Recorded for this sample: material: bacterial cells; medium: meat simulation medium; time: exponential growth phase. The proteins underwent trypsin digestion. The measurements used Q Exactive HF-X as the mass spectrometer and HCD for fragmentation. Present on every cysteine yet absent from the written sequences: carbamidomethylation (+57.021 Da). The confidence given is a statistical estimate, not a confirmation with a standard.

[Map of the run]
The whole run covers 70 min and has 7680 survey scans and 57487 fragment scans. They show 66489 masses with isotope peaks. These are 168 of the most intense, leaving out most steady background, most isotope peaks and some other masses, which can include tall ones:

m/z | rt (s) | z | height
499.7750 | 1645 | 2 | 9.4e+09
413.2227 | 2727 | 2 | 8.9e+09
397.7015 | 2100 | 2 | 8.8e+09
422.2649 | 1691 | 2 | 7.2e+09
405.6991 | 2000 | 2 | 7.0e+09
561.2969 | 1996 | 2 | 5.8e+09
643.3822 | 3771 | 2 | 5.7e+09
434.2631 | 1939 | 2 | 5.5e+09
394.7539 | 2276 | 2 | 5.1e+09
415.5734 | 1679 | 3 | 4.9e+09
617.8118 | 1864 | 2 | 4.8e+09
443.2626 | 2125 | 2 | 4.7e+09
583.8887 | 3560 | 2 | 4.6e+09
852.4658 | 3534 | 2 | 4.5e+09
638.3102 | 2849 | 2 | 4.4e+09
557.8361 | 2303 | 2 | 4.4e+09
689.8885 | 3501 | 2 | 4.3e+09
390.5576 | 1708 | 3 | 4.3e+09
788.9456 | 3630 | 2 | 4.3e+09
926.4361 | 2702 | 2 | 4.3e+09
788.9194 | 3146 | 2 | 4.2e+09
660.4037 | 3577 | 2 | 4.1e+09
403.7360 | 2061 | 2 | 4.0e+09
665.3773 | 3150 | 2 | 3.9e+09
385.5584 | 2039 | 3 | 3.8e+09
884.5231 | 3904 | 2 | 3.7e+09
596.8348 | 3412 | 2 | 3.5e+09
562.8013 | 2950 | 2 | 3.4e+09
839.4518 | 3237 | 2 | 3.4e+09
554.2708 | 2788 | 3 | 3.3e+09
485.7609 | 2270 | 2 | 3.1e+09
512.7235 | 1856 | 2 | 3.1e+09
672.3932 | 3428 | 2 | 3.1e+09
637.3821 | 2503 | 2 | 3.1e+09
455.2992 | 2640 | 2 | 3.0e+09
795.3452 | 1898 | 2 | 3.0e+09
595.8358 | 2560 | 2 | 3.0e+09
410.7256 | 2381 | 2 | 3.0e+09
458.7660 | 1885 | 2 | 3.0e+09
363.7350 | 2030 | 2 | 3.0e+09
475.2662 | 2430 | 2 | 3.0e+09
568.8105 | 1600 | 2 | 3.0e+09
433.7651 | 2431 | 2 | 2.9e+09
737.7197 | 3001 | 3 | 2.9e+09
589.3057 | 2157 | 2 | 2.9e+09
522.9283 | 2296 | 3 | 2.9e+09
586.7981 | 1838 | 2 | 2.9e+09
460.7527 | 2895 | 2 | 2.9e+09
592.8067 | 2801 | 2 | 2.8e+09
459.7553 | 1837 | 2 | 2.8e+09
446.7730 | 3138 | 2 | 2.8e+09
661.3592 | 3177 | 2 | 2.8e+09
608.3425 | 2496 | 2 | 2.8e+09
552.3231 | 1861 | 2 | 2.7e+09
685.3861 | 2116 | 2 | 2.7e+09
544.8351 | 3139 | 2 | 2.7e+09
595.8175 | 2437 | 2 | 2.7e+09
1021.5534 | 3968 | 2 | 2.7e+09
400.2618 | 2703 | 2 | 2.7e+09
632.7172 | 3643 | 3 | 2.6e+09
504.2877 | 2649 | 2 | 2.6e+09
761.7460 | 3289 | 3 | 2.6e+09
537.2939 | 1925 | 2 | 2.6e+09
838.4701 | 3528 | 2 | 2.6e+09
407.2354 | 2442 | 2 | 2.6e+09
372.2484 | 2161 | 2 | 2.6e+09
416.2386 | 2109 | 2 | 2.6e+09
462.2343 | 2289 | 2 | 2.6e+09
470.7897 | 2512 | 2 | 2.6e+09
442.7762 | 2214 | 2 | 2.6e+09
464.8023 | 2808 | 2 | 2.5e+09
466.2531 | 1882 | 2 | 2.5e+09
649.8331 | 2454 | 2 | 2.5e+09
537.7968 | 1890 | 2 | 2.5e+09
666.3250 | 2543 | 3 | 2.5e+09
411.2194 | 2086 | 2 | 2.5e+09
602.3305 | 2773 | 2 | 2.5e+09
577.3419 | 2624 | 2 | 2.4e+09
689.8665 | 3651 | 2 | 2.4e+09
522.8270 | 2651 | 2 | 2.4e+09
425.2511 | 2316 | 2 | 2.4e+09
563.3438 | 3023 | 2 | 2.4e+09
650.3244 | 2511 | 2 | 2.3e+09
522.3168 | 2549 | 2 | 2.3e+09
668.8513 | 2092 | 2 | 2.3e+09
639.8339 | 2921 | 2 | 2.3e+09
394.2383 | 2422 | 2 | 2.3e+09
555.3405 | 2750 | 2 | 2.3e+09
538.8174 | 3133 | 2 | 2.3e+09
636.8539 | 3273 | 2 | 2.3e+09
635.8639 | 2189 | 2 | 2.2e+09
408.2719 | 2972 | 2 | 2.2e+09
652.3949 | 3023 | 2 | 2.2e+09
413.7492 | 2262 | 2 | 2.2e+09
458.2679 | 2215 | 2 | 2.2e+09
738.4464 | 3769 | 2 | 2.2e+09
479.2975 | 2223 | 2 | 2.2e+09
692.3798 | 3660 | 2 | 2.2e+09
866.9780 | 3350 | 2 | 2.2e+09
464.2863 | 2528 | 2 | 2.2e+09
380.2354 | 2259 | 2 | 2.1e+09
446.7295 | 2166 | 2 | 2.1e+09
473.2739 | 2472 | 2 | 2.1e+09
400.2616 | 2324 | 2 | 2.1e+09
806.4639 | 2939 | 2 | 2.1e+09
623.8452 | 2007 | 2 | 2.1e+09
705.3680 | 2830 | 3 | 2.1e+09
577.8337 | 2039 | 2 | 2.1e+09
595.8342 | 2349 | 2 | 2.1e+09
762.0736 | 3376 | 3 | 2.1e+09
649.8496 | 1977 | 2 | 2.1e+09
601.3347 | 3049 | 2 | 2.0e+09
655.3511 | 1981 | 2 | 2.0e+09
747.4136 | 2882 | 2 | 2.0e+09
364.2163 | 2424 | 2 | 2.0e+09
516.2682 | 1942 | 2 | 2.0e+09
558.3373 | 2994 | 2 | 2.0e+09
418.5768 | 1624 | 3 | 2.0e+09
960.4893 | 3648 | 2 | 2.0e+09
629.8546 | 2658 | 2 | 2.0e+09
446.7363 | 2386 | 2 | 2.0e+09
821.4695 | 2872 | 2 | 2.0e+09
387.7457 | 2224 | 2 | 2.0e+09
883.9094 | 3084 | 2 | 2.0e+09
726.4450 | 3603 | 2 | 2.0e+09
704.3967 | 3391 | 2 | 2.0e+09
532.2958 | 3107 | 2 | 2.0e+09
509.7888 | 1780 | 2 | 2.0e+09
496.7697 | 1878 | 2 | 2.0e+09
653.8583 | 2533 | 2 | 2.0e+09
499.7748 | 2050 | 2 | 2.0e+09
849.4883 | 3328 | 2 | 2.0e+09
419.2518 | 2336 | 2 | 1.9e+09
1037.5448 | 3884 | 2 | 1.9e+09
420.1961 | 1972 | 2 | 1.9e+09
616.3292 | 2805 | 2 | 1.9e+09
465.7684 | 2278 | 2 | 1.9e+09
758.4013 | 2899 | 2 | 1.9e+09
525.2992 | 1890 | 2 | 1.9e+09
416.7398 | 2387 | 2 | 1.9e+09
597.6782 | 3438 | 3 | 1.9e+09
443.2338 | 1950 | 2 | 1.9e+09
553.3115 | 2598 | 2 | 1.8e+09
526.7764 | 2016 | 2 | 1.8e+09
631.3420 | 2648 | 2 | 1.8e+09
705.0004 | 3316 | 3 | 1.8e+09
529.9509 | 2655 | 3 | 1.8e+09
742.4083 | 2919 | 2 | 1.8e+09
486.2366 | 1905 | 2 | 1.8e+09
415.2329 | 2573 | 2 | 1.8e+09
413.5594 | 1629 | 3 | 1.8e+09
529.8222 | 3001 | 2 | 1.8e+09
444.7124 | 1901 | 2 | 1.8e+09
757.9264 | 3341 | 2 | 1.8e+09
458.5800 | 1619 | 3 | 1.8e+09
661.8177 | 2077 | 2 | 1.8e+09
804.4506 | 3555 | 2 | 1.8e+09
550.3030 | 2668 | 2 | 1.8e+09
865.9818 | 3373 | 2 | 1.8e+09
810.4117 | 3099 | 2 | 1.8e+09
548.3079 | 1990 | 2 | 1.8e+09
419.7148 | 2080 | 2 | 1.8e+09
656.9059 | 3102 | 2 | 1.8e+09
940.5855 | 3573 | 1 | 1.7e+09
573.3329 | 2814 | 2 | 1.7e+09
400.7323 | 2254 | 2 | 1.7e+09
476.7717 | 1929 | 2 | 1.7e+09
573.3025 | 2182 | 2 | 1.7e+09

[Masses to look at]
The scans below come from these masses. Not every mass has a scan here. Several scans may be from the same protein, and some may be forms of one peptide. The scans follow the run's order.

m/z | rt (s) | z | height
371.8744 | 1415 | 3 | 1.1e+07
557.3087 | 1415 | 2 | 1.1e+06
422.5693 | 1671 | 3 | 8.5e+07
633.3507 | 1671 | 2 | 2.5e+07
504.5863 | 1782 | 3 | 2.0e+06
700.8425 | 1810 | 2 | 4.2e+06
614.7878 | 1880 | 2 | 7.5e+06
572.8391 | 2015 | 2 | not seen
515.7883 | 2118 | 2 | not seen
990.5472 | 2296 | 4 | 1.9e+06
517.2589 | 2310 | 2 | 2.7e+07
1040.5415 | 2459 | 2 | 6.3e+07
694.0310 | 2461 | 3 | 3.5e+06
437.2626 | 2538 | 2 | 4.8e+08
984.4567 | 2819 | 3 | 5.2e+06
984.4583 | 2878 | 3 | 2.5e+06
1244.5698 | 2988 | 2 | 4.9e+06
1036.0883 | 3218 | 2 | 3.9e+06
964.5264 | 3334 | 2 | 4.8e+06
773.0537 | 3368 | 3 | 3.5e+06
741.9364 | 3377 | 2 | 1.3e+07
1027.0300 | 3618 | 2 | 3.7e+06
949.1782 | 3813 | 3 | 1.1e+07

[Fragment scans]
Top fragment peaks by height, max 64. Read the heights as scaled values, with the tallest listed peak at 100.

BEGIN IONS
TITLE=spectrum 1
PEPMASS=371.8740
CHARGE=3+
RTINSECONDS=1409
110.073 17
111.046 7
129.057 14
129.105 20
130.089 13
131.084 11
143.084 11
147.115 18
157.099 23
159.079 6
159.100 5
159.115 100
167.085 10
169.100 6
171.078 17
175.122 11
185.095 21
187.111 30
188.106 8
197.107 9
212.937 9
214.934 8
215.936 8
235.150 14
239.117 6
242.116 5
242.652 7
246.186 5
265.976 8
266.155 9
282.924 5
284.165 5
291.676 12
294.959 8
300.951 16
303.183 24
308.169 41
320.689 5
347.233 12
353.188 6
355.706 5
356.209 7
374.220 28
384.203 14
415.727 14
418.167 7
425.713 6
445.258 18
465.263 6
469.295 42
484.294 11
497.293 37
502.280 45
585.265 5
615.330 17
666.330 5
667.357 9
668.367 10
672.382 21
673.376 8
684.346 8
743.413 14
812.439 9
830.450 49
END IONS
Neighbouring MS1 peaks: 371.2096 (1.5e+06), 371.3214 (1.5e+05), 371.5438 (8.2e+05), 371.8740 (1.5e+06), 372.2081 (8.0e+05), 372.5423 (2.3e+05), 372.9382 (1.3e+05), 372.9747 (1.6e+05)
Matches:
1. PSVSASTHTVK - high
Fragment ions: Imm-H at 110.073, y_1-18 at 129.105, y_1-17 at 130.089, y_1 at 147.115, a_2 at 157.099, b_2-18 at 167.085, b_2 at 185.095, y_4^2 at 242.652, y_2 at 246.186, b_3-18 at 266.155, b_3 at 284.165, y_3 at 347.233, b_4-18 at 353.188, y_8^2 at 415.727, b_9-18^2 at 425.713, y_9^2 at 465.263, y_4 at 484.294, y_6 at 672.382, y_7 at 743.413, y_8-18 at 812.439, y_8 at 830.450

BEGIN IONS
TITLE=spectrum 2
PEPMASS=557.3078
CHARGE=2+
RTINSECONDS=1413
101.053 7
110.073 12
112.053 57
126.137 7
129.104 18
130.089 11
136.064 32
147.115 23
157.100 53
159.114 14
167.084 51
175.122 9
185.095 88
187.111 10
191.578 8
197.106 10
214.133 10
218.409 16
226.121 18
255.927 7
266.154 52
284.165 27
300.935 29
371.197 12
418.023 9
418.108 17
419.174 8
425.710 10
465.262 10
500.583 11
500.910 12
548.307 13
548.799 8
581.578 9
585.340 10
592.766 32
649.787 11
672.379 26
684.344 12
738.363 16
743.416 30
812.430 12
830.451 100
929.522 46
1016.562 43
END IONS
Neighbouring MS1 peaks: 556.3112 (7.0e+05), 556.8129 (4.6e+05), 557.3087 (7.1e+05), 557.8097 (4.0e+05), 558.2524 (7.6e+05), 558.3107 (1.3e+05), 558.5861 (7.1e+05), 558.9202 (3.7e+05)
Same neutral mass as scan 1, in a different charge state and at about the same time. Recurring here: scan 1's b_2, b_3, y_1, y_6, y_7, y_8 and y_9^2.
Matches:
1. PSVSASTHTVK - high
Fragment ions: Imm-H at 110.073, y_1-18 at 129.104, y_1-17 at 130.089, y_1 at 147.115, a_2 at 157.100, internal SV-28 at 159.114, b_2-18 at 167.084, b_2 at 185.095, internal SV at 187.111, b_3-18 at 266.154, b_3 at 284.165, b_4 at 371.197, b_9-18^2 at 425.710, y_9^2 at 465.262, precursor-18^2 at 548.307, precursor-17^2 at 548.799, y_5 at 585.340, y_6 at 672.379, y_7 at 743.416, y_8-18 at 812.430, y_8 at 830.451, y_9 at 929.522, y_10 at 1016.562

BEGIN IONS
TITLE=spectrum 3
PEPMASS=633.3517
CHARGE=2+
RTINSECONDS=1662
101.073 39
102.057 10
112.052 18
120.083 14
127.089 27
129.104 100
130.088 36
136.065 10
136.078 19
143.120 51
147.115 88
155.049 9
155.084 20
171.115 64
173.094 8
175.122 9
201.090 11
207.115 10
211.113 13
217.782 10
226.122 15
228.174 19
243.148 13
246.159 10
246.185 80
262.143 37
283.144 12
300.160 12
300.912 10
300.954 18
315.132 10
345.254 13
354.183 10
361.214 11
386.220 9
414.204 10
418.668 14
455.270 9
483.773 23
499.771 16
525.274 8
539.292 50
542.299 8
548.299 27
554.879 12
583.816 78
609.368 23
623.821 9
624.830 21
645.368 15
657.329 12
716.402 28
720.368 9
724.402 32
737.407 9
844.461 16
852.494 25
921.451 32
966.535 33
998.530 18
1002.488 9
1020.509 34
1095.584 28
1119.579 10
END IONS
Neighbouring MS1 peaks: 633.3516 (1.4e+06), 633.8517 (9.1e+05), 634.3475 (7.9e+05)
Matches:
1. VAENKDTYVVK - high
Fragment ions: Imm-E at 102.057, y_1-18 at 129.104, y_1-17 at 130.088, Imm-Y at 136.078, a_2 at 143.120, y_1 at 147.115, b_2 at 171.115, internal AE-28 at 173.094, internal AE at 201.090, y_2-18 at 228.174, internal NK at 243.148, y_2 at 246.185, b_3 at 300.160, internal AEN at 315.132, y_3 at 345.254, b_4 at 414.204, y_8^2 at 483.773, b_5-17 at 525.274, y_9-18^2 at 539.292, b_5 at 542.299, y_9^2 at 548.299, y_10^2 at 583.816, y_5 at 609.368, precursor-17^2 at 624.830, b_6 at 657.329, y_6 at 724.402, y_7 at 852.494, b_8 at 921.451, y_8 at 966.535, b_9 at 1020.509, y_9 at 1095.584, b_10 at 1119.579

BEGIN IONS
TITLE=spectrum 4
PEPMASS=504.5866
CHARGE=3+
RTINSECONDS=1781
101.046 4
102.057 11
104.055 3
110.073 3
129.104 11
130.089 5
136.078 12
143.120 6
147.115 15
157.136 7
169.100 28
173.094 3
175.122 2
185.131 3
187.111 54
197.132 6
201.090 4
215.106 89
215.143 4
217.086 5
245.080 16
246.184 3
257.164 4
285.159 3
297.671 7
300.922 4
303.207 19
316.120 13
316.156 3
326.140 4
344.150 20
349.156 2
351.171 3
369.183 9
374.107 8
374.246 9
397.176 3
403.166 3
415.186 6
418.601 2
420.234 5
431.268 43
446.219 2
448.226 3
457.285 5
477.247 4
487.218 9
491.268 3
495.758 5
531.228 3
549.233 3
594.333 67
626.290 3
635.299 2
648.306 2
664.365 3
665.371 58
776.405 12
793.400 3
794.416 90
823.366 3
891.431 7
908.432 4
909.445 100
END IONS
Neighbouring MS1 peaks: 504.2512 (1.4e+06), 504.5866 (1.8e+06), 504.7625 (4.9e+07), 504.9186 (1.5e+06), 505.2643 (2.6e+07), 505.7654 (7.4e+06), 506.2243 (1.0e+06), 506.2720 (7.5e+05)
Matches:
1. EDM[Oxidation]VEAINHPVNK - fairly high
Fragment ions: a_1 at 102.057, Imm-M at 104.055, Imm-H at 110.073, y_1-18 at 129.104, y_1-17 at 130.089, y_1 at 147.115, a_2 at 217.086, b_2 at 245.080, y_5^2 at 297.671, b_3-18 at 374.107, y_4 at 457.285, y_5 at 594.333, b_11^2 at 626.290

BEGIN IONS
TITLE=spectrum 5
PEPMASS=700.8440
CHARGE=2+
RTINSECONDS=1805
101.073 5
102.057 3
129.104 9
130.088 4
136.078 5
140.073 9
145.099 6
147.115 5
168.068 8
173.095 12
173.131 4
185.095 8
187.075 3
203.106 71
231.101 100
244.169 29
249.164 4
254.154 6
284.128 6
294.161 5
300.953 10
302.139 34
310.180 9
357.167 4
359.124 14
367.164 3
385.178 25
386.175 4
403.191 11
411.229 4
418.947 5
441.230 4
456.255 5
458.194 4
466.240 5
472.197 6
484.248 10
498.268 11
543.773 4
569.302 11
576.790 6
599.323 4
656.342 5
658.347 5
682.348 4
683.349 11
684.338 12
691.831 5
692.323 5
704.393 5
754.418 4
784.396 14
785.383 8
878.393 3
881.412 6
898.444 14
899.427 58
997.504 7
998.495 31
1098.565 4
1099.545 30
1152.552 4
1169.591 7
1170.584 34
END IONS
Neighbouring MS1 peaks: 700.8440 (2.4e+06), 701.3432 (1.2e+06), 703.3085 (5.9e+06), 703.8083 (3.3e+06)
Matches:
1. TEATVN[Deamidated]TNASTYK - fairly high
2. TEATVNTN[Deamidated]ASTYK - very low
Fragment ions, assuming the first: Imm-E at 102.057, y_1-18 at 129.104, y_1-17 at 130.088, Imm-Y at 136.078, internal AT-28 at 145.099, y_1 at 147.115, internal AT at 173.095, a_2 at 203.106, b_2 at 231.101, b_3-18 at 284.128, b_3 at 302.139, y_2 at 310.180, b_4-18 at 385.178, b_4 at 403.191, y_3 at 411.229, b_5-18 at 484.248, y_4 at 498.268, y_5 at 569.302, y_11-18^2 at 576.790, y_6 at 683.349, precursor-18^2 at 691.831, precursor-17^2 at 692.323, y_7 at 784.396, y_8-18 at 881.412, y_8 at 899.427, y_9 at 998.495, y_10 at 1099.545, y_11 at 1170.584

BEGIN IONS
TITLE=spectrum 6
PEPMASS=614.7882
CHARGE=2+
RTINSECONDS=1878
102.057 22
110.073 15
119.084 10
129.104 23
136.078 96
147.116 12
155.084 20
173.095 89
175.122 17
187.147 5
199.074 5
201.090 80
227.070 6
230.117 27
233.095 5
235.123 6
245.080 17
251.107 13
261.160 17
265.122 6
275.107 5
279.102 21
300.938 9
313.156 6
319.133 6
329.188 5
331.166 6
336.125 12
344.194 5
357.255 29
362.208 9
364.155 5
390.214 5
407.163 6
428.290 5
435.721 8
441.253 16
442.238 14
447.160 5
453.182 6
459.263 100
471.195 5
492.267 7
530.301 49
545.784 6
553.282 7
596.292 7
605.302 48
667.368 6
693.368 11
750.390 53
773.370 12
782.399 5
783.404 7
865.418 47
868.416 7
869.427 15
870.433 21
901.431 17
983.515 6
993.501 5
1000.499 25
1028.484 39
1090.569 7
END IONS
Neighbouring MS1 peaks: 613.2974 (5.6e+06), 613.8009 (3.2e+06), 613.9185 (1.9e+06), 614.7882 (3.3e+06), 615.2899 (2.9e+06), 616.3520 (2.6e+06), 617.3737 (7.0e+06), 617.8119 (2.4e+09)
Matches:
1. AEYDGYAPTNK - high
Fragment ions: Imm-E at 102.057, y_1-18 at 129.104, Imm-Y at 136.078, y_1 at 147.116, a_2 at 173.095, b_2 at 201.090, internal YD-28 at 251.107, y_2 at 261.160, internal YD at 279.102, internal PTN at 313.156, internal YDG at 336.125, y_3-18 at 344.194, y_3 at 362.208, b_3 at 364.155, internal DGYA at 407.163, y_4-18 at 441.253, y_4-17 at 442.238, y_4 at 459.263, y_5 at 530.301, y_6 at 693.368, y_7 at 750.390, y_8 at 865.418, y_9 at 1028.484

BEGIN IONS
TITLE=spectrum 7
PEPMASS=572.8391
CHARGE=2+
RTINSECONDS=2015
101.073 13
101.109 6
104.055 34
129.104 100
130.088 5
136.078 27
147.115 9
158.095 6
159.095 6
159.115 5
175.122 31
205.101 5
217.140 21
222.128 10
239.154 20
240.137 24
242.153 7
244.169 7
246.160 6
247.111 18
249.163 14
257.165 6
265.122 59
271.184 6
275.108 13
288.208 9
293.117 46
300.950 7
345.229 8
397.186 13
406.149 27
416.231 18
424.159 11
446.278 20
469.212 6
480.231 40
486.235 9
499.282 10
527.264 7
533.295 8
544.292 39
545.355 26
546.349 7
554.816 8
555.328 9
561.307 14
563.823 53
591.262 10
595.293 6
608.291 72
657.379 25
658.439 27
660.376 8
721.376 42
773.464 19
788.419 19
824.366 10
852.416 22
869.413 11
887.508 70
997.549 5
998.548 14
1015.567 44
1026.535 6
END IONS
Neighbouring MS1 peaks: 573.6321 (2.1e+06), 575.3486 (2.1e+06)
Matches: unassigned

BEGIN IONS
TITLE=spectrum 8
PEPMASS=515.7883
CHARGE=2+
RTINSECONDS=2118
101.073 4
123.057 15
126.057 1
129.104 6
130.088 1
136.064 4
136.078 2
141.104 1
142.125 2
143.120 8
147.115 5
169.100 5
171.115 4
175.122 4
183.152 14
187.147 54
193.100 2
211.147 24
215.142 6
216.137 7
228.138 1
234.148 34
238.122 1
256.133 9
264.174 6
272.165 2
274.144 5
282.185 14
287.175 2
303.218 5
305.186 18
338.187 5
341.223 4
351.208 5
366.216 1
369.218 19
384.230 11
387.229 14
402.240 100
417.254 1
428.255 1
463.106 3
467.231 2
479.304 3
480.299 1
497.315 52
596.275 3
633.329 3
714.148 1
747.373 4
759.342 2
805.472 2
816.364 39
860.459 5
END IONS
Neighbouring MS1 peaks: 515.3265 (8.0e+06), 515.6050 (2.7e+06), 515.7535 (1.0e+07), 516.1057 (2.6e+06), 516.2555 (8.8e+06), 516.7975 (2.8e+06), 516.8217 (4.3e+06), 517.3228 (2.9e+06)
Matches:
1. AVLNSEIER - fairly high
Fragment ions: a_2 at 143.120, b_2 at 171.115, y_1 at 175.122, y_3 at 417.254, y_5 at 633.329, y_6 at 747.373, y_7 at 860.459
Likely co-fragmented peptide: TIGYEEYR [z=2] - b_2 at 215.142, b_3 at 272.165, y_2 at 338.187, y_3 at 467.231, y_4 at 596.275, y_5 at 759.342, y_6 at 816.364

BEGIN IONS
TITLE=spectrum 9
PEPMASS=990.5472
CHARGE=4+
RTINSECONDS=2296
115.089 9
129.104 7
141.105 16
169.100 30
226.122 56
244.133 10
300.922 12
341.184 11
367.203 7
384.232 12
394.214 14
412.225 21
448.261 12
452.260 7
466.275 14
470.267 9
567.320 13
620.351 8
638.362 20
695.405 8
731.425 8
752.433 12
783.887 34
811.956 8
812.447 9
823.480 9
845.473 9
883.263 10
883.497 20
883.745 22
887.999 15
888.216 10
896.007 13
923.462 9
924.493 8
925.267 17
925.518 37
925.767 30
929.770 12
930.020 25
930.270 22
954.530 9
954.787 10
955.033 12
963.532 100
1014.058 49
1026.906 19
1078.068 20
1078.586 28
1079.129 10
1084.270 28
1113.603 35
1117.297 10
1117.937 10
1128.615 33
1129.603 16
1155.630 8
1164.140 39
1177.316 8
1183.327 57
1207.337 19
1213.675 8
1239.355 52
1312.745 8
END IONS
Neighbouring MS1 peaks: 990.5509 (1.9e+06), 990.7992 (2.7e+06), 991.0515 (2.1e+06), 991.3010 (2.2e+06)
Matches:
1. GSVPAPTVTAPKPTQTVATQTPSTQTVAKPSVSASTHTVK - fairly high
Fragment ions: y_1-18 at 129.104, internal PA-28 at 141.105, internal PA at 169.100, b_3-18 at 226.122, b_3 at 244.133, b_4 at 341.184, internal PAPT at 367.203, a_5 at 384.232, b_5-18 at 394.214, b_5 at 412.225, internal PAPTV at 466.275, internal PTVTA at 470.267, internal PAPTVT at 567.320, y_16-18^2 at 811.956, y_16-17^2 at 812.447, y_37^4 at 929.770, y_37^4 iso1 at 930.020, y_37^4 iso2 at 930.270, y_19-18^2 at 954.530, y_19-17^2 at 955.033, y_19^2 at 963.532, y_20^2 at 1014.058, y_30^3 at 1026.906, y_32^3 at 1084.270, y_11 at 1113.603, y_33^3 at 1117.297, y_22^2 at 1128.615, y_23-17^2 at 1155.630, y_23^2 at 1164.140, y_35^3 at 1183.327, y_24^2 at 1213.675, y_37^3 at 1239.355, y_13 at 1312.745

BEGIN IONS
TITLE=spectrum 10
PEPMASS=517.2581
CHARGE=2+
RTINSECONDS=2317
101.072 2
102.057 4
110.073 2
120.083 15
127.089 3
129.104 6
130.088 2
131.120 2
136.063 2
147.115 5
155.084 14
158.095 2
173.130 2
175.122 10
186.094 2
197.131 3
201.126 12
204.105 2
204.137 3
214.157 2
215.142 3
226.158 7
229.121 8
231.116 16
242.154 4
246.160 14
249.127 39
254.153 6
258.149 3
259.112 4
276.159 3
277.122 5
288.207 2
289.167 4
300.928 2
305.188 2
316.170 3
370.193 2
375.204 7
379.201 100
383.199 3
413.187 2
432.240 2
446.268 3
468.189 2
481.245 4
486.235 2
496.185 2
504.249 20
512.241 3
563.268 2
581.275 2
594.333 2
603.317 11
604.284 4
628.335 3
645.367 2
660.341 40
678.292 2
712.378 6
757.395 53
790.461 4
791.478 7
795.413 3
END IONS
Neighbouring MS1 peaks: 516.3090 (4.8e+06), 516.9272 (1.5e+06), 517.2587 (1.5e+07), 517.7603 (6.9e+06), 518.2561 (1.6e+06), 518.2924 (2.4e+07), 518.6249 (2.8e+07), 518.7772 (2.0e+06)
Matches:
1. EFPGVEEAR - high
Fragment ions: a_1 at 102.057, Imm-F at 120.083, internal PG-28 at 127.089, internal PG at 155.084, y_1-17 at 158.095, y_1 at 175.122, internal VE-28 at 201.126, internal VE at 229.121, y_2 at 246.160, a_2 at 249.127, internal PGV at 254.153, b_2-18 at 259.112, b_2 at 277.122, y_7-18^2 at 370.193, y_3 at 375.204, y_7^2 at 379.201, internal PGVE at 383.199, b_4-18 at 413.187, y_4-18 at 486.235, y_4 at 504.249, internal PGVEE at 512.241, y_5 at 603.317, y_6 at 660.341, y_7 at 757.395

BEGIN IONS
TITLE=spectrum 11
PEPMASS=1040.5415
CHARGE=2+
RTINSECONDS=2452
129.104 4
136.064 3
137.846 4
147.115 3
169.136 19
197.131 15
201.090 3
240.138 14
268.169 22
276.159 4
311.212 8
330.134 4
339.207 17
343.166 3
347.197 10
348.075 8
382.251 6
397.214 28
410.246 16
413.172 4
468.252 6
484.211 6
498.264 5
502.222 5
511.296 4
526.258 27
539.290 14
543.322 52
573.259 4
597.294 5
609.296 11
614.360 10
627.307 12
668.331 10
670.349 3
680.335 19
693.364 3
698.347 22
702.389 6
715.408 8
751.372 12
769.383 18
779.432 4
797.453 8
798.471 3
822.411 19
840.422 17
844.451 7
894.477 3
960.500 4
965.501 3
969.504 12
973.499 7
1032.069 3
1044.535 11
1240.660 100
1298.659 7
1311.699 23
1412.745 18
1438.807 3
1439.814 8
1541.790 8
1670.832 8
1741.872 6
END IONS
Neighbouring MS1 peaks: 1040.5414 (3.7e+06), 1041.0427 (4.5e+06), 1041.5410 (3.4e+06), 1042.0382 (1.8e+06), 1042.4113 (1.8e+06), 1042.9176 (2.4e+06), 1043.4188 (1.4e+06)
Matches:
1. AAPVAEETAPVAEETAPVAEK - high
Fragment ions: y_1-18 at 129.104, y_1 at 147.115, internal PV-28 at 169.136, internal PV at 197.131, internal AE at 201.090, b_3 at 240.138, internal APV at 268.169, y_2 at 276.159, a_4 at 311.212, internal AEE at 330.134, b_4 at 339.207, y_3 at 347.197, a_5 at 382.251, internal PVAE at 397.214, b_5 at 410.246, a_6 at 511.296, internal PVAEE at 526.258, b_6 at 539.290, y_5 at 543.322, y_6 at 614.360, internal PVAEET at 627.307, b_7 at 668.331, y_7 at 715.408, b_8-18 at 751.372, b_8 at 769.383, b_9-18 at 822.411, b_9 at 840.422, y_8 at 844.451, y_19-18^2 at 960.500, y_19^2 at 969.504, y_9 at 973.499, y_10 at 1044.535, y_12 at 1240.660, y_13 at 1311.699, y_14 at 1412.745, y_15 at 1541.790, y_16 at 1670.832, y_17 at 1741.872

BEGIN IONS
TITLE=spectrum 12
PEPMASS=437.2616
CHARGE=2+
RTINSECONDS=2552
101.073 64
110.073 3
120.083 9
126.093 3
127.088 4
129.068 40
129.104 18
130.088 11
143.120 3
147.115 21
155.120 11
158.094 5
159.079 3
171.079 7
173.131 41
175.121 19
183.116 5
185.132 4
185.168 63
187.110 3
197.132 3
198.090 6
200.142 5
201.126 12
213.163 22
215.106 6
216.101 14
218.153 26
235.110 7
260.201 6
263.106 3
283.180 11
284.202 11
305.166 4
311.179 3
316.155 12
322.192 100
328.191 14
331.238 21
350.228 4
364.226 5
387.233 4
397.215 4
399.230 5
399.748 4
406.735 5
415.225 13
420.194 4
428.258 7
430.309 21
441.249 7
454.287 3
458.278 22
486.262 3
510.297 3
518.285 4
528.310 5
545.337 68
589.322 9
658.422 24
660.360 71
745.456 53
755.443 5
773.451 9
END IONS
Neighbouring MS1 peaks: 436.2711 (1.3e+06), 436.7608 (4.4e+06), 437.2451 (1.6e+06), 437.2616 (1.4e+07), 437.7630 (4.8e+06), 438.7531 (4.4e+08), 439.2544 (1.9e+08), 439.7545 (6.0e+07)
Matches:
1. GASLDVLAK - high
Fragment ions: a_2 at 101.073, b_2 at 129.068, y_1-18 at 129.104, y_1-17 at 130.088, y_1 at 147.115, internal AS at 159.079, internal LA at 185.132, internal VL-28 at 185.168, internal DV-28 at 187.110, b_3-18 at 198.090, y_2-18 at 200.142, y_2-17 at 201.126, internal VL at 213.163, internal DV at 215.106, b_3 at 216.101, y_2 at 218.153, internal VLA at 284.202, b_4-18 at 311.179, internal SLD at 316.155, internal LDV at 328.191, y_3 at 331.238, y_7-18^2 at 364.226, internal DVLA at 399.230, y_8-18^2 at 399.748, internal SLDV at 415.225, precursor-18^2 at 428.258, y_4 at 430.309, y_5-17 at 528.310, y_5 at 545.337, y_6 at 658.422, y_7 at 745.456

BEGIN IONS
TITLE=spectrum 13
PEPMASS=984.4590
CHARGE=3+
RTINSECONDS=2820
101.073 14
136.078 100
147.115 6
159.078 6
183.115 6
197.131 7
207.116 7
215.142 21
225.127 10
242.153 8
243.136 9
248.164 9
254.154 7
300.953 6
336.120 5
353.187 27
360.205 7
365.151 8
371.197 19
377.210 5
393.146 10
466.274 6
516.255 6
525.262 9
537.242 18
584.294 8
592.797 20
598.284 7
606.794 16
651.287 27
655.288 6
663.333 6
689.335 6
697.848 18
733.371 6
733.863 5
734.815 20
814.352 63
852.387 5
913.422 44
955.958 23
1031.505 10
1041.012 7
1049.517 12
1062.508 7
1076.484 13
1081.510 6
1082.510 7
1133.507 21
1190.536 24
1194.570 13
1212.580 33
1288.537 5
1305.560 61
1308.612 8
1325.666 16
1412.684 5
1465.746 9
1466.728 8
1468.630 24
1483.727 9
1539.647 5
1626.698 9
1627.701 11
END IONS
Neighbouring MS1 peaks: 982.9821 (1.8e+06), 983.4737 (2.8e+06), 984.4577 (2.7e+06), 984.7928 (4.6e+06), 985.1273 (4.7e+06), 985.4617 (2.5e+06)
Matches:
1. ELQLEQHNGYISAYN[Deamidated]GGYVYNCETK - high
Fragment ions: Imm-Q at 101.073, Imm-Y at 136.078, y_1 at 147.115, internal SA at 159.078, a_2 at 215.142, b_2-18 at 225.127, internal LQ at 242.153, b_2 at 243.136, y_2 at 248.164, b_3-18 at 353.187, b_3 at 371.197, y_3 at 377.210, internal YN[Deamidated]GG at 393.146, b_4-18 at 466.274, b_9-18^2 at 516.255, b_9^2 at 525.262, y_4 at 537.242, b_10-17^2 at 598.284, b_10^2 at 606.794, y_5 at 651.287, b_11^2 at 663.333, b_12-18^2 at 697.848, b_13-18^2 at 733.371, b_13-17^2 at 733.863, y_12^2 at 734.815, y_6 at 814.352, y_7 at 913.422, b_9-18 at 1031.505, b_9 at 1049.517, y_8 at 1076.484, y_9 at 1133.507, y_10 at 1190.536, b_10-18 at 1194.570, b_10 at 1212.580, y_11-17 at 1288.537, y_11 at 1305.560, b_11 at 1325.666, y_12 at 1468.630, b_13 at 1483.727, y_13 at 1539.647, y_14 at 1626.698, y_14 iso1 at 1627.701

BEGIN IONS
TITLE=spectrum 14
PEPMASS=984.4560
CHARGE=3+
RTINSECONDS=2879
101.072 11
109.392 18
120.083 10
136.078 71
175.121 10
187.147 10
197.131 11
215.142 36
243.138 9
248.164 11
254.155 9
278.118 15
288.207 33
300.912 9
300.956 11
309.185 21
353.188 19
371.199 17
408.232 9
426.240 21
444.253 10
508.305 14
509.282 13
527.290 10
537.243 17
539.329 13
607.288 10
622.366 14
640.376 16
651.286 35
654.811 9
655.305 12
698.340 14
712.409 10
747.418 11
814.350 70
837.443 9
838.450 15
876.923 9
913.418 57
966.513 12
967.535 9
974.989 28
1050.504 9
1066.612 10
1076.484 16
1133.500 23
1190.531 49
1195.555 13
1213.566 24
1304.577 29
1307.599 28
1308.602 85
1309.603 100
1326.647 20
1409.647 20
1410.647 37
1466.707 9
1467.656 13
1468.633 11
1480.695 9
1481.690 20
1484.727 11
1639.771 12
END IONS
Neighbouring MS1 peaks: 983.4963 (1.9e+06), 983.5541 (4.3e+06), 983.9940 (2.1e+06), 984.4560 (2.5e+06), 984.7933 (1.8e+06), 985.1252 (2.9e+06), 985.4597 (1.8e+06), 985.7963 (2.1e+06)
Same precursor as scan 13. A modification may sit on another residue here, which would move the fragments between the two sites. Recurring here: scan 13's y_2, y_4, y_5, y_6, y_7, y_8, y_9 and y_10.
Matches:
1. ELQLEQHN[Deamidated]GYISAYNGGYVYNCETK - fairly high
Fragment ions: Imm-Q at 101.072, Imm-Y at 136.078, a_2 at 215.142, b_2 at 243.138, y_2 at 248.164, internal YN at 278.118, b_3-18 at 353.188, b_3 at 371.199, y_4 at 537.243, b_10^2 at 607.288, y_5 at 651.286, b_12-18^2 at 698.340, y_6 at 814.350, y_7 at 913.418, b_9 at 1050.504, y_8 at 1076.484, y_9 at 1133.500, y_10 at 1190.531, b_10-18 at 1195.555, b_10 at 1213.566, y_11 at 1304.577, b_11 at 1326.647, b_13-18 at 1466.707, y_12 at 1467.656, b_13 at 1484.727

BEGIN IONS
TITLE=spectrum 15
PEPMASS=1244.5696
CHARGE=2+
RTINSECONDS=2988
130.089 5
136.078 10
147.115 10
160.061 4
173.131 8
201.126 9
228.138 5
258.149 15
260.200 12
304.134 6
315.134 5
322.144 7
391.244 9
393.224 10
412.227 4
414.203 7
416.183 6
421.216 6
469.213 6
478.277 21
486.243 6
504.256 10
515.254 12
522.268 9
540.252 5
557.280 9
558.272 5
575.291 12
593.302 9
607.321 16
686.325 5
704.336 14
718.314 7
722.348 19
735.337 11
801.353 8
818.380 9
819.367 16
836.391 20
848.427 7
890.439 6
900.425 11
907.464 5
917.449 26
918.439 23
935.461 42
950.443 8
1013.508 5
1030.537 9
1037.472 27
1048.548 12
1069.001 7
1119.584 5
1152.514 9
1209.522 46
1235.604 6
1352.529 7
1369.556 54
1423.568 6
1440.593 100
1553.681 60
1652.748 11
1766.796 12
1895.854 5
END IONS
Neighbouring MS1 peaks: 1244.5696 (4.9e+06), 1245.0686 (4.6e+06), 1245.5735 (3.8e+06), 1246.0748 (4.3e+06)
Matches:
1. SLGYTAENVIACGDSNNDESMIK - high
Fragment ions: y_1-17 at 130.089, Imm-Y at 136.078, y_1 at 147.115, a_2 at 173.131, b_2 at 201.126, b_3 at 258.149, y_2 at 260.200, internal GYT-18 at 304.134, internal AEN at 315.134, internal GYT at 322.144, y_3 at 391.244, internal AENV at 414.203, internal TAEN at 416.183, b_4 at 421.216, y_4 at 478.277, b_5-18 at 504.256, b_5 at 522.268, b_6-18 at 575.291, b_6 at 593.302, y_5 at 607.321, b_7-18 at 704.336, b_7 at 722.348, b_8-18 at 818.380, b_8-17 at 819.367, b_8 at 836.391, a_9 at 907.464, b_9-18 at 917.449, b_9-17 at 918.439, b_9 at 935.461, y_8 at 950.443, b_10-18 at 1030.537, y_9 at 1037.472, b_10 at 1048.548, b_11 at 1119.584, y_11 at 1209.522, y_12-17 at 1352.529, y_12 at 1369.556, y_13-17 at 1423.568, y_13 at 1440.593, y_14 at 1553.681, b_16 at 1652.748, b_17 at 1766.796, y_17 at 1895.854

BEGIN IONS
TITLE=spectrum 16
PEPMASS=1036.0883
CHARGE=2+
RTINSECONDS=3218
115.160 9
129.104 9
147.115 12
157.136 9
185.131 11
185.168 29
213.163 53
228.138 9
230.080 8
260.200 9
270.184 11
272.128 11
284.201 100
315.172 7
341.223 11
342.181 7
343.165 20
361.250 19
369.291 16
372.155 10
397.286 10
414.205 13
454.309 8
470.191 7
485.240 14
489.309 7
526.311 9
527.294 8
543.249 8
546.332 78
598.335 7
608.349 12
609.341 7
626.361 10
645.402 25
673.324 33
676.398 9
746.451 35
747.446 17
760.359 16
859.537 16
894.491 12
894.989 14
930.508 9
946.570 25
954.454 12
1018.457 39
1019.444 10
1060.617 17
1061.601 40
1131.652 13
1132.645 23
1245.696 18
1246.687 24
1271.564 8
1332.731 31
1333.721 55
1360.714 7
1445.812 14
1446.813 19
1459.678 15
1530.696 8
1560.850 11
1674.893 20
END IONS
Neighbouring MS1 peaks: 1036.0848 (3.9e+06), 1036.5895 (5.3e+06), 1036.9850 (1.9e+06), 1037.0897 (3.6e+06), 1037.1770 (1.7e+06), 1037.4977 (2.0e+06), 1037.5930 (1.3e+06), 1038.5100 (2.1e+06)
Matches:
1. LVALNN[Deamidated]LSNANSLTVGQTLK - fairly high
2. LVALN[Deamidated]NLSNANSLTVGQTLK - very low
Fragment ions, assuming the first: y_1-18 at 129.104, y_1 at 147.115, internal AL-28 at 157.136, internal AL at 185.131, a_2 at 185.168, b_2 at 213.163, internal LN at 228.138, internal NN[Deamidated] at 230.080, y_2 at 260.200, b_3 at 284.201, internal LSN at 315.172, internal LNN[Deamidated] at 343.165, y_3 at 361.250, a_4 at 369.291, b_4 at 397.286, internal ALNN[Deamidated] at 414.205, y_4 at 489.309, y_5 at 546.332, b_6-18 at 608.349, b_6 at 626.361, y_6 at 645.402, y_7 at 746.451, y_8 at 859.537, y_17^2 at 894.491, y_17^2 iso1 at 894.989, y_9 at 946.570, y_10 at 1060.617, y_11 at 1131.652, y_12 at 1245.696, y_13 at 1332.731, y_14 at 1445.812, y_14 iso1 at 1446.813, y_15 at 1560.850, y_16 at 1674.893

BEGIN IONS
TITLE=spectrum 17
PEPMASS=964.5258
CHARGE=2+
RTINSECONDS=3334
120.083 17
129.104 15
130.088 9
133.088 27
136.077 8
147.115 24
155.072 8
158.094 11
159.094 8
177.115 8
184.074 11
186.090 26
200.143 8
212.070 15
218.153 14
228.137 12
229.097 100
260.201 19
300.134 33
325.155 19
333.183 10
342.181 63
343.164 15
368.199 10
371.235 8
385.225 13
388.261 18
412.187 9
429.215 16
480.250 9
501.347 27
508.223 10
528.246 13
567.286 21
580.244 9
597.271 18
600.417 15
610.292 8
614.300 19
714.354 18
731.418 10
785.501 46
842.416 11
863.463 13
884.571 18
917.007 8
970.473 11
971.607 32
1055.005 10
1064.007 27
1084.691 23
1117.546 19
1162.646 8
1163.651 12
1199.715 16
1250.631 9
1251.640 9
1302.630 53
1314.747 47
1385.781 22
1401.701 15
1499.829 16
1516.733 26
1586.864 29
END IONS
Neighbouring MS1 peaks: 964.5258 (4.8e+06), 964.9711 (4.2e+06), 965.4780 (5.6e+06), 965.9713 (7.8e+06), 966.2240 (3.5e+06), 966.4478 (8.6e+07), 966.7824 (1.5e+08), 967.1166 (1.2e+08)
Matches:
1. NNLSNAN[Deamidated]DLSVGQVLQLK - high
Fragment ions: y_1-18 at 129.104, y_1-17 at 130.088, y_1 at 147.115, internal NA-28 at 158.094, internal NA at 186.090, internal NL-28 at 200.143, b_2-17 at 212.070, internal NL at 228.137, b_2 at 229.097, y_2 at 260.201, b_3-17 at 325.155, b_3 at 342.181, y_3-17 at 371.235, y_3 at 388.261, b_4-17 at 412.187, b_4 at 429.215, y_4 at 501.347, b_6-17 at 597.271, y_5 at 600.417, b_6 at 614.300, y_7 at 785.501, y_8 at 884.571, y_9 at 971.607, y_10 at 1084.691, y_11 at 1199.715, y_12 at 1314.747, y_13 at 1385.781, y_14 at 1499.829, y_15 at 1586.864

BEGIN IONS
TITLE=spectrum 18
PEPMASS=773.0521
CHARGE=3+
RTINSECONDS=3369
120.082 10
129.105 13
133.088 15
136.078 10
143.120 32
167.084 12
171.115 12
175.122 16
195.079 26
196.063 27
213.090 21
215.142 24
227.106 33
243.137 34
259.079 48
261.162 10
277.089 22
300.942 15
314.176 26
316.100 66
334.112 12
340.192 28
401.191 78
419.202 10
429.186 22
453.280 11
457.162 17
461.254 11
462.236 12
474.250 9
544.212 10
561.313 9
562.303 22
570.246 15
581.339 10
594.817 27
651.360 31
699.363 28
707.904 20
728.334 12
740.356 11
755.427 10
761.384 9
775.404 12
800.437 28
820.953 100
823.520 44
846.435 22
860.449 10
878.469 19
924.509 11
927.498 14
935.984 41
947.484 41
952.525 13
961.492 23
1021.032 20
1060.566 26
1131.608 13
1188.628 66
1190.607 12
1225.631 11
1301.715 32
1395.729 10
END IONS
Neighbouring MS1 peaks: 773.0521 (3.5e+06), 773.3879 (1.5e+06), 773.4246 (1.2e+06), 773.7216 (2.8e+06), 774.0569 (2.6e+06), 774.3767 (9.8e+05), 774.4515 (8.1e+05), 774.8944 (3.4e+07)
Matches:
1. EM[Oxidation]GIDDPEILGAITFHTTGQR - high
Fragment ions: Imm-F at 120.082, internal GI-28 at 143.120, internal GI at 171.115, y_1 at 175.122, b_2-64 at 213.090, internal IT at 215.142, internal PE at 227.106, internal EI at 243.137, b_2-18 at 259.079, b_2 at 277.089, b_3-18 at 316.100, b_3 at 334.112, internal PEI at 340.192, b_4-18 at 429.186, internal PEIL at 453.280, internal DDPE at 457.162, y_4 at 461.254, y_8^2 at 474.250, b_5-18 at 544.212, y_5 at 562.303, internal PEILGA at 581.339, y_11^2 at 594.817, y_12^2 at 651.360, y_6 at 699.363, y_13^2 at 707.904, y_15^2 at 820.953, y_7 at 846.435, y_16^2 at 878.469, y_17^2 at 935.984, y_8 at 947.484, y_19^2 at 1021.032, y_9 at 1060.566, y_10 at 1131.608, y_11 at 1188.628, y_12 at 1301.715

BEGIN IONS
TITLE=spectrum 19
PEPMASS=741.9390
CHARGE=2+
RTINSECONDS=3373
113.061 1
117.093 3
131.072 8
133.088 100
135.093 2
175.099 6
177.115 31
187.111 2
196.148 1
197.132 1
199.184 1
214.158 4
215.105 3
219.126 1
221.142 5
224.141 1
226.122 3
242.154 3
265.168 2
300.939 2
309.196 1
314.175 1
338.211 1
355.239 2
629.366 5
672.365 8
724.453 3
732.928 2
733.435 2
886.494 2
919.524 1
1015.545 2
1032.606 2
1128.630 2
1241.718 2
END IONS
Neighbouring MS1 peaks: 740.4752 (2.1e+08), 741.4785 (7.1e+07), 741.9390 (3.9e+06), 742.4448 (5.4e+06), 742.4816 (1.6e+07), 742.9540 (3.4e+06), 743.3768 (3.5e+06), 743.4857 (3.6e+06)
Matches:
1. QIILETIPGLEEK - fairly high
Fragment ions: a_2 at 214.158, b_2-18 at 224.141, b_2 at 242.154, b_3-17 at 338.211, b_3 at 355.239, y_6 at 672.365, precursor-18^2 at 732.928, precursor-18^2 iso1 at 733.435, y_8 at 886.494, y_9 at 1015.545, y_10 at 1128.630, y_11 at 1241.718

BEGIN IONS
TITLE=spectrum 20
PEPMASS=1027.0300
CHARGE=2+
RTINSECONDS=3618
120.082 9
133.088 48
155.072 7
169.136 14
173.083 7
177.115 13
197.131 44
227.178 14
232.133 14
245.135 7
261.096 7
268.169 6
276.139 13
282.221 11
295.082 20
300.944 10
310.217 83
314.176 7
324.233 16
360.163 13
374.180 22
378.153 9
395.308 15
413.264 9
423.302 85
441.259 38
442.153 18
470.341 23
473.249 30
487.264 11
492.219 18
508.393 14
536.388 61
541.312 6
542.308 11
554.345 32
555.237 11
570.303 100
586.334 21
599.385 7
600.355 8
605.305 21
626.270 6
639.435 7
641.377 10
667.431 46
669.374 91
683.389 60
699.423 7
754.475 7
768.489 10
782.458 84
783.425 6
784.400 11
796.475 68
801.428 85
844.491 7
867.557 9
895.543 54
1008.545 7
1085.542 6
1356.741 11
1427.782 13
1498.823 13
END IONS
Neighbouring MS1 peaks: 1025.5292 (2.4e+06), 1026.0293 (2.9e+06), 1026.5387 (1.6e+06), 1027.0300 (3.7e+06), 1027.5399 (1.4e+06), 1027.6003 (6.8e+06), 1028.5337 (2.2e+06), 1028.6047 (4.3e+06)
Matches:
1. M[Oxidation]M[Oxidation]FLAASEDLDVVEPLIK - fairly high
Fragment ions: Imm-F at 120.082, b_2 at 295.082, b_3-64 at 378.153, b_3 at 442.153, y_4 at 470.341, b_4 at 555.237, y_5 at 599.385, b_5 at 626.270, y_12 at 1356.741, y_13 at 1427.782, y_14 at 1498.823

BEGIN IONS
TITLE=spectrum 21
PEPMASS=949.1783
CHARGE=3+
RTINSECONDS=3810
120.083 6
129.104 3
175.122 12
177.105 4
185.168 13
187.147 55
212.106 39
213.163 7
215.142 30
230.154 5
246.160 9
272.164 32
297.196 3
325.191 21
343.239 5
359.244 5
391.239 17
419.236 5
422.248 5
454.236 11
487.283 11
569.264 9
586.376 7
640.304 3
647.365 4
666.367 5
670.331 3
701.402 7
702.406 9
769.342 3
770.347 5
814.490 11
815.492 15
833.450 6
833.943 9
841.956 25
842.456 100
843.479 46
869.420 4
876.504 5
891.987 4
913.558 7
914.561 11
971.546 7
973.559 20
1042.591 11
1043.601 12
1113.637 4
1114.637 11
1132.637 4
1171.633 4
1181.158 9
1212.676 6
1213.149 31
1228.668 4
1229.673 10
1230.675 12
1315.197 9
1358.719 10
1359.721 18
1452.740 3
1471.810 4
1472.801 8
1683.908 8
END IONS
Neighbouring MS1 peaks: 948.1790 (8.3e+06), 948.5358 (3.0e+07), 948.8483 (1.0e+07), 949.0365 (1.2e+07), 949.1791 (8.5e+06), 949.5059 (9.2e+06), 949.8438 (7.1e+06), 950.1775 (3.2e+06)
Matches:
1. TKIPDVTTYILNADEEAQPVMEVLR - fairly high
Fragment ions: y_1 at 175.122, b_2 at 230.154, b_3 at 343.239, y_7^2 at 422.248, y_5 at 647.365, y_8 at 971.546, y_9 at 1042.591, y_9 iso1 at 1043.601, b_10-18 at 1114.637, b_10 at 1132.637, y_10 at 1171.633

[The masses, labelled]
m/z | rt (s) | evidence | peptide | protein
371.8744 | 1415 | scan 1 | PSVSASTHTVK | Endopeptidase p60 (A0A1D2L2U8)
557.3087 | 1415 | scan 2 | PSVSASTHTVK | Endopeptidase p60 (A0A1D2L2U8)
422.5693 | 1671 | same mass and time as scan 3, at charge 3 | VAENKDTYVVK | Endopeptidase p60 (A0A1D2L2U8)
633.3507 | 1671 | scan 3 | VAENKDTYVVK | Endopeptidase p60 (A0A1D2L2U8)
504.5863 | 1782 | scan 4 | EDM[Oxidation]VEAINHPVNK | Cof-type HAD-IIB family hydrolase (A0A291KEW8)
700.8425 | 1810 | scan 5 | TEATVN[Deamidated]TNASTYK (site uncertain) | Endopeptidase p60 (A0A1D2L2U8)
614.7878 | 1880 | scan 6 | AEYDGYAPTNK | Polyketide cyclase (A0A291BWF3)
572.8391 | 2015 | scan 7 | unknown | -
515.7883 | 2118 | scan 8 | AVLNSEIER | YdhG-like domain-containing protein (A0A1D2KM97)
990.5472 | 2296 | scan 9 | GSVPAPTVTAPKPTQTVATQTPSTQTVAKPSVSASTHTVK | Endopeptidase p60 (A0A1D2L2U8)
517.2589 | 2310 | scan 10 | EFPGVEEAR | yqeK
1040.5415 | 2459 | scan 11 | AAPVAEETAPVAEETAPVAEK | Endopeptidase p60 (A0A1D2L2U8)
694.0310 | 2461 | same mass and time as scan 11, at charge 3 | AAPVAEETAPVAEETAPVAEK | Endopeptidase p60 (A0A1D2L2U8)
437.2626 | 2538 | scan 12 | GASLDVLAK | Cof-type HAD-IIB family hydrolase (A0A291KEW8)
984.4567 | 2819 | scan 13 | ELQLEQHNGYISAYN[Deamidated]GGYVYNCETK | Cof-type HAD-IIB family hydrolase (A0A291KEW8)
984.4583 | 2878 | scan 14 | ELQLEQHN[Deamidated]GYISAYNGGYVYNCETK | Cof-type HAD-IIB family hydrolase (A0A291KEW8)
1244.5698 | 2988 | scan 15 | SLGYTAENVIACGDSNNDESMIK | Cof-type HAD-IIB family hydrolase (A0A291KEW8)
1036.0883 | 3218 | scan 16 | LVALNN[Deamidated]LSNANSLTVGQTLK (site uncertain) | Endopeptidase p60 (A0A1D2L2U8)
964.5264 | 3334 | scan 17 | NNLSNAN[Deamidated]DLSVGQVLQLK | Endopeptidase p60 (A0A1D2L2U8)
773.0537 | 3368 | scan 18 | EM[Oxidation]GIDDPEILGAITFHTTGQR | yqeK
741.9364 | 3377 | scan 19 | QIILETIPGLEEK | YdhG-like domain-containing protein (A0A1D2KM97)
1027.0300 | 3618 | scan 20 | M[Oxidation]M[Oxidation]FLAASEDLDVVEPLIK | Cof-type HAD-IIB family hydrolase (A0A291KEW8)
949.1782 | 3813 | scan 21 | TKIPDVTTYILNADEEAQPVMEVLR | YdhG-like domain-containing protein (A0A1D2KM97)

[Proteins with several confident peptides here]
- Scans 1, 2, 3, 5, 9, 11, 16 and 17: 7 peptides of Endopeptidase p60 (CNY62_03815, A0A1D2L2U8). These scans cover residues 71-81, 171-191, 300-312, 333-352, 355-394 and 417-434 of its 593 residues.
- Scans 4, 12, 13, 14, 15 and 20: 5 peptides of Cof-type HAD-IIB family hydrolase (BTBSAS_40133, A0A291KEW8). These scans cover residues 55-79, 138-168 and 195-226 of its 268 residues.
- Scans 8, 19 and 21: 3 peptides of YdhG-like domain-containing protein (BTBSAS_50038, A0A1D2KM97). These scans cover residues 2-39 and 113-121 of its 126 residues.
- Scans 10 and 18: 2 peptides of bis(5'-nucleosyl)-tetraphosphatase (symmetrical) (yqeK, A0A1D2LGG1). These scans cover residues 94-114 and 134-142 of its 196 residues.